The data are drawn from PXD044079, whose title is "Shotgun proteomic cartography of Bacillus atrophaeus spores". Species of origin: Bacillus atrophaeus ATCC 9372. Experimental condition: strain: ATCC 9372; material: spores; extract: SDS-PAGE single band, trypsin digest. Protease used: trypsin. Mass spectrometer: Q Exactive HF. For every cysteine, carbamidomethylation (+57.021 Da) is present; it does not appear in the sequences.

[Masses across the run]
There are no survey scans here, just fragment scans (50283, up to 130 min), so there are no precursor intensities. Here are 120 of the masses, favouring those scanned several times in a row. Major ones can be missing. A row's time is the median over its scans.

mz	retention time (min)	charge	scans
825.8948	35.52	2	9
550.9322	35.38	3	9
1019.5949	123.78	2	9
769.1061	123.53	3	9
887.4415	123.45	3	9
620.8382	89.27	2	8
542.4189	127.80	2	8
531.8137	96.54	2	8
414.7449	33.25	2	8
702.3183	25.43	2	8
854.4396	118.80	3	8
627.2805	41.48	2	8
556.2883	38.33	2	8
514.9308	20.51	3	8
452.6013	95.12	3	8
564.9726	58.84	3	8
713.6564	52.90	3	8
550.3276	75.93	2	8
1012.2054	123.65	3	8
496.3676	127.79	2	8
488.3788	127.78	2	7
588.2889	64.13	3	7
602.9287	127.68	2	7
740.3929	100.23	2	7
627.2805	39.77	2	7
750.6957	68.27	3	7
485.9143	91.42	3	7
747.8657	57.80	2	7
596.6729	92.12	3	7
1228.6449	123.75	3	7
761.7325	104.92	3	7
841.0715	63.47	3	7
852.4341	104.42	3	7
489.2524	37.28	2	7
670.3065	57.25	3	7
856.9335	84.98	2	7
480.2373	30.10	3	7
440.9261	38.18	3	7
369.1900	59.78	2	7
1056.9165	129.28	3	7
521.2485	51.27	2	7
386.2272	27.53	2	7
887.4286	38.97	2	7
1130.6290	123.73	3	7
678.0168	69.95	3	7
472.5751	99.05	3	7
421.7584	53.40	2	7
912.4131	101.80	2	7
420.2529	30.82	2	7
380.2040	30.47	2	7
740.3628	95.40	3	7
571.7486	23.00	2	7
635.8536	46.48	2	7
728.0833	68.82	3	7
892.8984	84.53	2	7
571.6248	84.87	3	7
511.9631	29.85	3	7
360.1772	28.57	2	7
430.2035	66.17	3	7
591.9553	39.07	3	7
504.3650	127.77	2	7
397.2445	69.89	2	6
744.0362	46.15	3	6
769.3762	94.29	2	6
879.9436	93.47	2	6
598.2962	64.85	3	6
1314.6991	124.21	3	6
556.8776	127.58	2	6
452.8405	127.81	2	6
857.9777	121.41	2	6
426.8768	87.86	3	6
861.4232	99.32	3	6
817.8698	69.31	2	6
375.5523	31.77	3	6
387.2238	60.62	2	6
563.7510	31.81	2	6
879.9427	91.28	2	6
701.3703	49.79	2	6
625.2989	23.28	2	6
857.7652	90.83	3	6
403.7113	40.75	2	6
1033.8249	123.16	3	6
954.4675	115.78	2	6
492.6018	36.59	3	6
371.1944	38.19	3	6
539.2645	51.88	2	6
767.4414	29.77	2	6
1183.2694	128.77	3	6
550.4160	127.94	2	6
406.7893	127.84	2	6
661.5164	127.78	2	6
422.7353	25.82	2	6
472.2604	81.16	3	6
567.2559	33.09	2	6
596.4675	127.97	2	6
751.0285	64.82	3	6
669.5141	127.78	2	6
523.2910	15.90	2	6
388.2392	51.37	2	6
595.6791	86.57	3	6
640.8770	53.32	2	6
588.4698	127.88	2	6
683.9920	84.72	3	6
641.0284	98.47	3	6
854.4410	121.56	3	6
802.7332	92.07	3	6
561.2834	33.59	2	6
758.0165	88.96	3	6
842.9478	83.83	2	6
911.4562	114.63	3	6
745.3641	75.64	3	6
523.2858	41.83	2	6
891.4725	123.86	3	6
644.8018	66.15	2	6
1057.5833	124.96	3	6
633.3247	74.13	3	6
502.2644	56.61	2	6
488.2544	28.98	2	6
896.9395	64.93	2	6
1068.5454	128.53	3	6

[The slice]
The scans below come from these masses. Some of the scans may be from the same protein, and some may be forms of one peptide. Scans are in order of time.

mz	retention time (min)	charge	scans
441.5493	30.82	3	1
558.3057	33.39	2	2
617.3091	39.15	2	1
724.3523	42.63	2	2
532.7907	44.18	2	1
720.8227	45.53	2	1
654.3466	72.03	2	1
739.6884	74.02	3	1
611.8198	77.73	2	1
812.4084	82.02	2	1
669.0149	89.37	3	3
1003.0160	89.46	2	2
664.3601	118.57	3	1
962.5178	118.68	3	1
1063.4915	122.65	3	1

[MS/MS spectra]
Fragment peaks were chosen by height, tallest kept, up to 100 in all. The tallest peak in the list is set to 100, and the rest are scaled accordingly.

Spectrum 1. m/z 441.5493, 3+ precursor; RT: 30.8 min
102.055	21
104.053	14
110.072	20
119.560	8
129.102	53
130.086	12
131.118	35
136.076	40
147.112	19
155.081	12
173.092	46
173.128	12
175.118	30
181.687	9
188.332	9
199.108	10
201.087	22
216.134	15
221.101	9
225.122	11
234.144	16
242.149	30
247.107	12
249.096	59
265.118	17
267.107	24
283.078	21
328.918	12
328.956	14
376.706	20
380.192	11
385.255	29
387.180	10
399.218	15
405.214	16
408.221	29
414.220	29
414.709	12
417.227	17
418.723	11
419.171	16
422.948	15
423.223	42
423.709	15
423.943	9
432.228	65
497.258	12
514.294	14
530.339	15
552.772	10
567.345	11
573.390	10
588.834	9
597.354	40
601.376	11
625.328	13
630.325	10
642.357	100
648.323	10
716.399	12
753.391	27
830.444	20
Best hit: AEEYNDALNKR
Confidence in the match: 99%
Other candidates: -
From: Amidohydrolase (BATR1942_20570, A0ABM5M493)
Peak labels: 102.055 [imm E]; 136.076 [imm Y]; 173.092 [a2]; 175.118 [y1]; 201.087 [b2]; 497.258 [y8++]; 530.339 [y4]; 552.772 [y9-H2O++]; 601.376 [y5]; 716.399 [y6]; 830.444 [y7]

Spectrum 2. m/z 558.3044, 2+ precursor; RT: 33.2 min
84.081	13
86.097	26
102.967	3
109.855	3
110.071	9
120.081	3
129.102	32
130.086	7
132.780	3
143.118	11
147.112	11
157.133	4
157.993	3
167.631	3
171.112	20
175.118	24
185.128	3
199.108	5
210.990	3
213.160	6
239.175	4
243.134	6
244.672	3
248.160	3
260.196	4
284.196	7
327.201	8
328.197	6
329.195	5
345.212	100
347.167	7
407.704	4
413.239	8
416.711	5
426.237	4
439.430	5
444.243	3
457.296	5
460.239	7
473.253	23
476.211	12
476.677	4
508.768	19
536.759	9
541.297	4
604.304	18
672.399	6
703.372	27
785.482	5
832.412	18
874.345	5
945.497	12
Best hit: VALEVKEGDR
Confidence in the match: 99%
Other candidates: -
From: Co-chaperonin GroES (groES, A0ABM5LTG4)
Peak labels: 84.081 [imm K-NH3]; 86.097 [imm L/I]; 143.118 [a2]; 157.133 [internal AL-CO]; 171.112 [b2]; 175.118 [y1]; 185.128 [internal AL]; 243.134 [internal LE]; 284.196 [b3]; 347.167 [y3]; 407.704 [y7-H2O++]; 413.239 [b4]; 416.711 [y7++]; 473.253 [y8++]; 476.211 [y4]; 508.768 [y9++]; 604.304 [y5]; 703.372 [y6]; 832.412 [y7]; 945.497 [y8]

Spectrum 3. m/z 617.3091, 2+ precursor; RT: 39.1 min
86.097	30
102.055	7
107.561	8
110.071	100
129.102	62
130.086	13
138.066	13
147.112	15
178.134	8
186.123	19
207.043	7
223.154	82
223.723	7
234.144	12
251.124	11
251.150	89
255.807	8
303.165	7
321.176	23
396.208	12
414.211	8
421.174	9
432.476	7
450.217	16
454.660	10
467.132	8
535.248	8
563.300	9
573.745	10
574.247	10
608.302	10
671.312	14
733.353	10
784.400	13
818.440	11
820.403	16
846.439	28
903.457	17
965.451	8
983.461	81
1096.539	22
Best hit: HLYEQLESSK
Confidence in the match: 99%
Other candidates: -
From: HTH-type transcriptional regulator (BATR1942_13350, A0ABM5M0A2)
Peak labels: 86.097 [imm L/I]; 102.055 [imm E]; 110.071 [imm H]; 129.102 [y1-H2O]; 130.086 [y1-NH3]; 147.112 [y1]; 223.154 [a2]; 234.144 [y2]; 251.150 [b2]; 303.165 [y3-H2O]; 321.176 [y3]; 414.211 [b3]; 450.217 [y4]; 535.248 [b9-H2O++]; 563.300 [y5]; 608.302 [prec-H2O++]; 671.312 [b5]; 784.400 [b6]; 820.403 [y7]; 965.451 [y8-H2O]; 983.461 [y8]; 1096.539 [y9]

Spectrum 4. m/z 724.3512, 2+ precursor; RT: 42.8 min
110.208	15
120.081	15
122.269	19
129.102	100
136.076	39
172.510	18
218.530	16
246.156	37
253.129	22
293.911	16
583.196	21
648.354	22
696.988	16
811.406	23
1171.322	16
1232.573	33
Best hit: SKEEYYSTLAEK
Confidence in the match: 90%
Other candidates: -
From: Sugar phosphotransferase enzyme II (BATR1942_19490, A0ABM5M3S2)
Peak labels: 129.102 [y1-H2O]; 136.076 [imm Y]; 648.354 [y6]; 811.406 [y7]; 1232.573 [y10]

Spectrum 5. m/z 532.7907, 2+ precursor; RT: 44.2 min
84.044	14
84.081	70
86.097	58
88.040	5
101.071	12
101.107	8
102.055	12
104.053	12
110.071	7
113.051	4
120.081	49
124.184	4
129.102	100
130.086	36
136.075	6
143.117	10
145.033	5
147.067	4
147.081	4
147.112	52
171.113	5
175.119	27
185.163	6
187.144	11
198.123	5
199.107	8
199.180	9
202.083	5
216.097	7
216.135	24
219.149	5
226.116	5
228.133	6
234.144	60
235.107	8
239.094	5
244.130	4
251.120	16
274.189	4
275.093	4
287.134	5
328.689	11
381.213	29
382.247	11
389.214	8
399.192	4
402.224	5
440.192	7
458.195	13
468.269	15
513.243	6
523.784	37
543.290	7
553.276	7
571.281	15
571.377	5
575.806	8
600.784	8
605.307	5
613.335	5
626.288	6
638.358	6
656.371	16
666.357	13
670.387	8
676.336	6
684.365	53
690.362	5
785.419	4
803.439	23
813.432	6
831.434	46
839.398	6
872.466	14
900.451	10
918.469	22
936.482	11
Best hit: EGDRIIFSK
Confidence in the match: 99%
Other candidates: -
From: Co-chaperonin GroES (groES, A0ABM5LTG4)
Peak labels: 84.044 [imm E-H2O]; 84.081 [imm K-NH3]; 86.097 [imm L/I]; 88.040 [imm D]; 101.107 [imm K]; 102.055 [a1]; 120.081 [imm F]; 129.102 [y1-H2O]; 130.086 [y1-NH3]; 147.112 [y1]; 216.135 [y2-H2O]; 234.144 [y2]; 235.107 [internal FS]; 381.213 [y3]; 382.247 [y6++]; 440.192 [b4-H2O]; 458.195 [b4]; 468.269 [y8++]; 523.784 [prec-H2O++]; 543.290 [a5]; 553.276 [b5-H2O]; 571.281 [b5]; 656.371 [a6]; 666.357 [b6-H2O]; 684.365 [b6]; 803.439 [a7]; 813.432 [b7-H2O]; 831.434 [b7]; 900.451 [b8-H2O]; 918.469 [b8]

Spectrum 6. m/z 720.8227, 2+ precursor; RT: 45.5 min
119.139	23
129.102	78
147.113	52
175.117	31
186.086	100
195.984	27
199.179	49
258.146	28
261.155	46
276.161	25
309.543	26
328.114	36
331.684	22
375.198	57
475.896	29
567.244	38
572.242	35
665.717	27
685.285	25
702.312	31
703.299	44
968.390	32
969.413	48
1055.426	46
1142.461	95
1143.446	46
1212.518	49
Best hit: ANISSYTHCMTR
Confidence in the match: 99%
Other candidates: -
From: Sugar phosphotransferase enzyme II (BATR1942_19490, A0ABM5M3S2)
Peak labels: 175.117 [y1]; 186.086 [b2]; 276.161 [y2]; 567.244 [y4]; 685.285 [y11++]; 968.390 [y7]; 1055.426 [y8]; 1142.461 [y9]

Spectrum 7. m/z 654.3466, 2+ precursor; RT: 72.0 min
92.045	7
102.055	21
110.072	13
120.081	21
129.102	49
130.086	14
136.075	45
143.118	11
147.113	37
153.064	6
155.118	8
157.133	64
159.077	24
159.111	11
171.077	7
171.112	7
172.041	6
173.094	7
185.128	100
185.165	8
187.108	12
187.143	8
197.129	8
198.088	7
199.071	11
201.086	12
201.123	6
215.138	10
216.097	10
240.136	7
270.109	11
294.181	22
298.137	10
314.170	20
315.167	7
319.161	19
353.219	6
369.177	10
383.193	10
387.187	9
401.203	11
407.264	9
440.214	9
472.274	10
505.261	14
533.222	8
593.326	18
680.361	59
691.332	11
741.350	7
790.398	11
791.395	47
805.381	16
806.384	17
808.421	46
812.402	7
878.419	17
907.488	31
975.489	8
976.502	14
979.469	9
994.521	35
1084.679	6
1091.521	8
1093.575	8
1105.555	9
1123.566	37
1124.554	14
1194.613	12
Best hit: LAESVQSGEIFK
Confidence in the match: 99%
Other candidates: -
From: HTH-type transcriptional regulator (BATR1942_13350, A0ABM5M0A2)
Peak labels: 102.055 [imm E]; 120.081 [imm F]; 129.102 [y1-H2O]; 130.086 [y1-NH3]; 147.113 [y1]; 157.133 [a2]; 159.111 [internal SV-CO]; 173.094 [internal AE-CO]; 185.128 [b2]; 187.108 [internal SV]; 198.088 [internal QS-H2O]; 201.086 [internal AE]; 216.097 [internal QS]; 294.181 [y2]; 314.170 [b3]; 315.167 [internal SVQ]; 383.193 [b4-H2O]; 387.187 [internal AESV]; 401.203 [b4]; 407.264 [y3]; 593.326 [y5]; 680.361 [y6]; 791.395 [y7-NH3]; 808.421 [y7]; 907.488 [y8]; 976.502 [y9-H2O]; 994.521 [y9]; 1105.555 [y10-H2O]; 1123.566 [y10]

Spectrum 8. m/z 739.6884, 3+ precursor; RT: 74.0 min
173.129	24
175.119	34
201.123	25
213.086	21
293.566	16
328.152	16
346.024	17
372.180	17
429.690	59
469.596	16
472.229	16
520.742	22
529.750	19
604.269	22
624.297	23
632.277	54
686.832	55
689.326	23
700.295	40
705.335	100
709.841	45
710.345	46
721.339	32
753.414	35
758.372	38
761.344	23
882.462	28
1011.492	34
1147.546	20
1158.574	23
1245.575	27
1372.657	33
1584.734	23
Best hit: DLHEHPELSFEEFETTKK at M+1
Confidence in the match: 90%
Other candidates: -
From: Amidohydrolase (BATR1942_20570, A0ABM5M493)
Peak labels: 201.123 [a2]; 429.690 [b7++]; 520.742 [b9-H2O++]; 529.750 [b9++]; 632.277 [b5]; 753.414 [y6]; 882.462 [y7]; 1011.492 [y8]; 1158.574 [y9]

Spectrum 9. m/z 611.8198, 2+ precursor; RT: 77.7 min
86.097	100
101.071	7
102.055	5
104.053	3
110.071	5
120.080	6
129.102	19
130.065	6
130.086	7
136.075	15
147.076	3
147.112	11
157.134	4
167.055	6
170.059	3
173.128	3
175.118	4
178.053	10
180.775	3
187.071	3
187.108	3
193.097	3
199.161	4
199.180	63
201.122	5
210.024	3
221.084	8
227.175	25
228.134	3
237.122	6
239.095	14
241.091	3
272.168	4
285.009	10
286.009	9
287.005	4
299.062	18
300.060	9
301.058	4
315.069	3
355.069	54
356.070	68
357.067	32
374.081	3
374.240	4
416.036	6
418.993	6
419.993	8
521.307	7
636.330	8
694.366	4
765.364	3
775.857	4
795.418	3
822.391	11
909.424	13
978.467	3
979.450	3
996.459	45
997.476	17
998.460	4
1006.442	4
Best hit: LLSSGEDFNLK
Confidence in the match: 99%
Other candidates: -
From: Sugar phosphotransferase enzyme II (BATR1942_19490, A0ABM5M3S2)
Peak labels: 86.097 [imm L/I]; 102.055 [imm E]; 120.080 [imm F]; 129.102 [y1-H2O]; 130.086 [y1-NH3]; 147.112 [y1]; 173.128 [internal LS-CO]; 187.071 [internal GE]; 199.180 [a2]; 201.122 [internal LS]; 227.175 [b2]; 228.134 [internal NL]; 374.240 [y3]; 521.307 [y4]; 636.330 [y5]; 765.364 [y6]; 822.391 [y7]; 909.424 [y8]; 996.459 [y9]

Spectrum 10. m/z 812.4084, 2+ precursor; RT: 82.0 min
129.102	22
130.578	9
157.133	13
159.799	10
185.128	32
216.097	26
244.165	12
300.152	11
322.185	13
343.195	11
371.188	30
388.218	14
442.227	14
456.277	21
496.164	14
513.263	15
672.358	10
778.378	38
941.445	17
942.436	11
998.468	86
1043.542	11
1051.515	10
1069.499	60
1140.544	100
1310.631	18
Best hit: IAEGIAAGYGAQAEFR
Confidence in the match: 99%
Other candidates: -
From: Amidohydrolase (BATR1942_20570, A0ABM5M493)
Peak labels: 157.133 [a2]; 185.128 [b2]; 300.152 [internal EGI]; 322.185 [y2]; 343.195 [a4]; 371.188 [b4]; 778.378 [y7]; 941.445 [y8]; 998.468 [y9]; 1051.515 [y10-H2O]; 1069.499 [y10]; 1140.544 [y11]; 1310.631 [y13]

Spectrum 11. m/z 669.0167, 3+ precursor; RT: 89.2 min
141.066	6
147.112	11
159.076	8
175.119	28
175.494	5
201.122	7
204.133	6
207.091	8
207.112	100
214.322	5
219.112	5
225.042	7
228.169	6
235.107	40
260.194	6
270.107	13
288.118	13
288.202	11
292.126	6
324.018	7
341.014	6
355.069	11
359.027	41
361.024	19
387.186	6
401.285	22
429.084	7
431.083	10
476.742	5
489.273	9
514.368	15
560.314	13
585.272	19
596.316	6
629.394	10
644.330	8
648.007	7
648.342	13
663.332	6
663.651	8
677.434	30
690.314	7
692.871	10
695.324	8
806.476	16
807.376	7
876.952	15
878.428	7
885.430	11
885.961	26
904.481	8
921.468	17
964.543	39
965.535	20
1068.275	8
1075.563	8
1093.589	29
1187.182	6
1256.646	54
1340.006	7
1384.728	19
Best hit: YAGTEVKYEGTEYLILR
Confidence in the match: 99%
Other candidates: -
From: Co-chaperonin GroES (groES, A0ABM5LTG4)
Peak labels: 141.066 [internal GT-H2O]; 159.076 [internal GT]; 175.119 [y1]; 207.112 [a2]; 228.169 [internal VK]; 235.107 [b2]; 270.107 [internal GTE-H2O]; 288.118 [internal GTE]; 288.202 [y2]; 292.126 [b3]; 387.186 [internal GTEV]; 401.285 [y3]; 514.368 [y4]; 663.332 [prec-NH3+++]; 677.434 [y5]; 692.871 [y11++]; 806.476 [y6]; 876.952 [y15-H2O++]; 885.961 [y15++]; 921.468 [y16++]; 964.543 [y8]; 1075.563 [y9-H2O]; 1093.589 [y9]; 1256.646 [y10]; 1384.728 [y11]

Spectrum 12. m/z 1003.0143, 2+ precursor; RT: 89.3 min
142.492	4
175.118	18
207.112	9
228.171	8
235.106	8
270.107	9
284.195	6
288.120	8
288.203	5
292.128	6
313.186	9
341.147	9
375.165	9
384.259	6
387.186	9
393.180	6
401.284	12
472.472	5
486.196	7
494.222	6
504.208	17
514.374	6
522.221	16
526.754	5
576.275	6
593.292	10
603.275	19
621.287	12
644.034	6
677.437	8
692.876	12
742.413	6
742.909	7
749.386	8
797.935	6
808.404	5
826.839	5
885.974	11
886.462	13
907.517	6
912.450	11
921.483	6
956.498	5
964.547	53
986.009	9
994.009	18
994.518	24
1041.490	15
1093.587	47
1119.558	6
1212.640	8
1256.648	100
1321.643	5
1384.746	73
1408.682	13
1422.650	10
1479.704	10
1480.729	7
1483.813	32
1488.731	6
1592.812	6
Same neutral mass as scan 11, in a different charge state and at about the same time. Recurring here: scan 11's y5, y8, y9, y10, y11, y11++, y15++ and y16++.
Best hit: YAGTEVKYEGTEYLILR
Confidence in the match: 99%
Other candidates: -
From: Co-chaperonin GroES (groES, A0ABM5LTG4)
Peak labels: 175.118 [y1]; 207.112 [a2]; 228.171 [internal VK]; 235.106 [b2]; 270.107 [internal GTE-H2O]; 288.120 [internal GTE]; 288.203 [y2]; 292.128 [b3]; 375.165 [b4-H2O]; 384.259 [y3-NH3]; 387.186 [internal GTEV]; 393.180 [b4]; 401.284 [y3]; 494.222 [a5]; 504.208 [b5-H2O]; 514.374 [y4]; 522.221 [b5]; 593.292 [a6]; 603.275 [b6-H2O]; 621.287 [b6]; 677.437 [y5]; 692.876 [y11++]; 742.413 [y12++]; 742.909 [y12++ iso1]; 749.386 [b7]; 797.935 [y13-H2O++]; 885.974 [y15++]; 907.517 [y7]; 912.450 [b8]; 921.483 [y16++]; 964.547 [y8]; 994.009 [prec-H2O++]; 994.518 [prec-NH3++]; 1041.490 [b9]; 1093.587 [y9]; 1256.648 [y10]; 1384.746 [y11]; 1483.813 [y12]

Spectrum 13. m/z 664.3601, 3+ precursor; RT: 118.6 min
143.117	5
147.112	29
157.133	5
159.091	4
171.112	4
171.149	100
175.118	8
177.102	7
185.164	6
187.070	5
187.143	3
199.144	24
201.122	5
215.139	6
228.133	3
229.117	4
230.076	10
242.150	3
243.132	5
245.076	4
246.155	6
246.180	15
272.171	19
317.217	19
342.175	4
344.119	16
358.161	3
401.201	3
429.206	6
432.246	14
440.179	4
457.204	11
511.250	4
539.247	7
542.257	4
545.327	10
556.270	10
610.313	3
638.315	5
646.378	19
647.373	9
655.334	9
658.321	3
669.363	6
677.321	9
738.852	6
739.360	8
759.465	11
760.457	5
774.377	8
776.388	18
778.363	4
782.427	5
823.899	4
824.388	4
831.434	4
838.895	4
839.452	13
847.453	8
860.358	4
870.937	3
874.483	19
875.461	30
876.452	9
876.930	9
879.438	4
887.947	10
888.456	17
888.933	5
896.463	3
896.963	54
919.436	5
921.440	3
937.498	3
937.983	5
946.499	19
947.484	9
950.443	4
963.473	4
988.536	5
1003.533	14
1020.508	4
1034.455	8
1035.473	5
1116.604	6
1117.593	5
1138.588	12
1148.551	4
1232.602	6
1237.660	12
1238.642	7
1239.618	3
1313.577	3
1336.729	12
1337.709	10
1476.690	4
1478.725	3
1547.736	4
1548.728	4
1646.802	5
Best hit: no peptide assigned

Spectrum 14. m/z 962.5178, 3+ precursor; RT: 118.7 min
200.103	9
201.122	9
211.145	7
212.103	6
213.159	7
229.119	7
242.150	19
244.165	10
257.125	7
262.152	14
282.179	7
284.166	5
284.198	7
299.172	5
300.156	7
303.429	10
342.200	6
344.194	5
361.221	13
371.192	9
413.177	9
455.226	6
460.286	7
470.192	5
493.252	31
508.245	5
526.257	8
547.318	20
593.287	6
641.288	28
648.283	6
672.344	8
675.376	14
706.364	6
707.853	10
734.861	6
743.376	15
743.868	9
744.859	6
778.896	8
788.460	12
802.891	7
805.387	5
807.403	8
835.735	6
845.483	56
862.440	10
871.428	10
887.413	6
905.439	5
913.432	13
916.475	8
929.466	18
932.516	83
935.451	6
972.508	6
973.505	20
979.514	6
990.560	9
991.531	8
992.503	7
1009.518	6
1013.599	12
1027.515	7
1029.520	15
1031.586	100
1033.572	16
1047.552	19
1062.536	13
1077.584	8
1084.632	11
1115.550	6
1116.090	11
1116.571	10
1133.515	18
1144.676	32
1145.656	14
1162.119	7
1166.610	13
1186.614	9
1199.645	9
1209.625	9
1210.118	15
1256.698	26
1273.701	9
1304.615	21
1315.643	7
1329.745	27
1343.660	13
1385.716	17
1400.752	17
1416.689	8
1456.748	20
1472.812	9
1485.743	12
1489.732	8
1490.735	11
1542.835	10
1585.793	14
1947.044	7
Best hit: GGHAGIPNNSIDPIAAAGQIVSGLQSVVSR
Confidence in the match: 90%
Other candidates: -
From: Amidohydrolase (BATR1942_20570, A0ABM5M493)
Peak labels: 200.103 [internal AAG]; 201.122 [internal SI]; 211.145 [internal IP]; 212.103 [internal PN]; 213.159 [internal IV]; 229.119 [internal ID]; 242.150 [internal QI]; 257.125 [internal AGQ]; 262.152 [y2]; 282.179 [internal PIA]; 299.172 [internal GQI]; 344.194 [y3-NH3]; 361.221 [y3]; 413.177 [internal PNNS]; 460.286 [y4]; 493.252 [b6]; 547.318 [y5]; 641.288 [internal PNNSID]; 672.344 [b14++]; 675.376 [y6]; 707.853 [b15++]; 734.861 [b16-NH3++]; 743.376 [b16++]; 778.896 [b17++]; 788.460 [y7]; 807.403 [b18++]; 845.483 [y8]; 862.440 [b19-H2O++]; 871.428 [b19++]; 887.413 [b10-H2O]; 932.516 [y9]; 1031.586 [y10]; 1133.515 [b12]; 1144.676 [y11]; 1273.701 [y26-NH3++]; 1329.745 [y13]; 1343.660 [b14]; 1485.743 [b16]; 1542.835 [y16]

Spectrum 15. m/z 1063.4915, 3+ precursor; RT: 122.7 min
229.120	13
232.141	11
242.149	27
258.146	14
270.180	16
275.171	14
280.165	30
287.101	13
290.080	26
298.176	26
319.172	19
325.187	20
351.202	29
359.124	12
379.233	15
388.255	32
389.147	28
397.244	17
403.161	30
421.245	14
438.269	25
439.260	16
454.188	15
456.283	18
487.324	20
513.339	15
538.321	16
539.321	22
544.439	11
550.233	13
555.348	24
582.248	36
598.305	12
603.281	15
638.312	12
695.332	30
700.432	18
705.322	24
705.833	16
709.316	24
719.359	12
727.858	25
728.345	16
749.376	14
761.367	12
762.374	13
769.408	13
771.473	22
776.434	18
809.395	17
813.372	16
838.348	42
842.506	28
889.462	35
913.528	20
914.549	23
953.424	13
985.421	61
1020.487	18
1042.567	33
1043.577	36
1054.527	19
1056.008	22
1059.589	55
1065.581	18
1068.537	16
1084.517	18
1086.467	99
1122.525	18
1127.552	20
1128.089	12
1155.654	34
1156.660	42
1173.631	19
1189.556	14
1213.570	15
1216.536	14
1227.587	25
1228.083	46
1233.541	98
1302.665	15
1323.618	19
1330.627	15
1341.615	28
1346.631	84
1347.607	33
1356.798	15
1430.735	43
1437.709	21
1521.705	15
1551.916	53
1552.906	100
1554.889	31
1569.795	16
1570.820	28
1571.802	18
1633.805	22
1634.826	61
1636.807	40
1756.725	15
Best hit: QITIVDDQGNEQLCEVLFTFENDEFGK
Confidence in the match: 99%
Other candidates: -
From: UPF0473 protein BATR1942_11405 (BATR1942_11405, A0ABN3ZG01)
Peak labels: 242.149 [b2]; 325.187 [b3-H2O]; 351.202 [y3]; 389.147 [internal CEV]; 403.161 [internal LCE]; 438.269 [b4-H2O]; 439.260 [b4-NH3]; 456.283 [b4]; 538.321 [b5-NH3]; 555.348 [b5]; 709.316 [y6]; 838.348 [y7]; 985.421 [y8]; 1084.517 [b10]; 1086.467 [y9]; 1213.570 [b11]; 1216.536 [y10-NH3]; 1233.541 [y10]; 1323.618 [b12-H2O]; 1341.615 [b12]; 1346.631 [y11]; 1437.709 [b13-NH3]; 1521.705 [y26-H2O++]

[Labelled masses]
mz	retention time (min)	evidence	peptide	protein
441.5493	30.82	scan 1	AEEYNDALNKR	Amidohydrolase (A0ABM5M493)
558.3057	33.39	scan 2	VALEVKEGDR	groES
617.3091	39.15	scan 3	HLYEQLESSK	HTH-type transcriptional regulator (A0ABM5M0A2)
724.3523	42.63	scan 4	SKEEYYSTLAEK	Sugar phosphotransferase enzyme II (A0ABM5M3S2)
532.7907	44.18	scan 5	EGDRIIFSK	groES
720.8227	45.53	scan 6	ANISSYTHCMTR	Sugar phosphotransferase enzyme II (A0ABM5M3S2)
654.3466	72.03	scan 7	LAESVQSGEIFK	HTH-type transcriptional regulator (A0ABM5M0A2)
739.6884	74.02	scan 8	DLHEHPELSFEEFETTKK at M+1	Amidohydrolase (A0ABM5M493)
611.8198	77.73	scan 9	LLSSGEDFNLK	Sugar phosphotransferase enzyme II (A0ABM5M3S2)
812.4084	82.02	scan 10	IAEGIAAGYGAQAEFR	Amidohydrolase (A0ABM5M493)
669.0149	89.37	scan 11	YAGTEVKYEGTEYLILR	groES
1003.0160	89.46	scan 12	YAGTEVKYEGTEYLILR	groES
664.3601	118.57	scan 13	unassigned	-
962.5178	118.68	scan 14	GGHAGIPNNSIDPIAAAGQIVSGLQSVVSR	Amidohydrolase (A0ABM5M493)
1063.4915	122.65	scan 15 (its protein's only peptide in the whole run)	QITIVDDQGNEQLCEVLFTFENDEFGK	UPF0473 protein BATR1942_11405 (A0ABN3ZG01) (rests on one peptide)

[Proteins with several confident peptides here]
- Scans 1, 8, 10 and 14: 4 peptides of Amidohydrolase (BATR1942_20570, A0ABM5M493). These scans cover residues 2-12, 19-36, 193-222 and 274-289 of its 383 residues.
- Scans 2, 5, 11 and 12: 3 peptides of Co-chaperonin GroES (groES, A0ABM5LTG4). These scans cover residues 54-85 of its 94 residues.
- Scans 3 and 7: 2 peptides of HTH-type transcriptional regulator (BATR1942_13350, A0ABM5M0A2). These scans cover residues 144-153 and 162-173 of its 185 residues.
- Scans 4, 6 and 9: 3 peptides of Sugar phosphotransferase enzyme II (BATR1942_19490, A0ABM5M3S2). These scans cover residues 2-13, 22-33 and 83-93 of its 455 residues.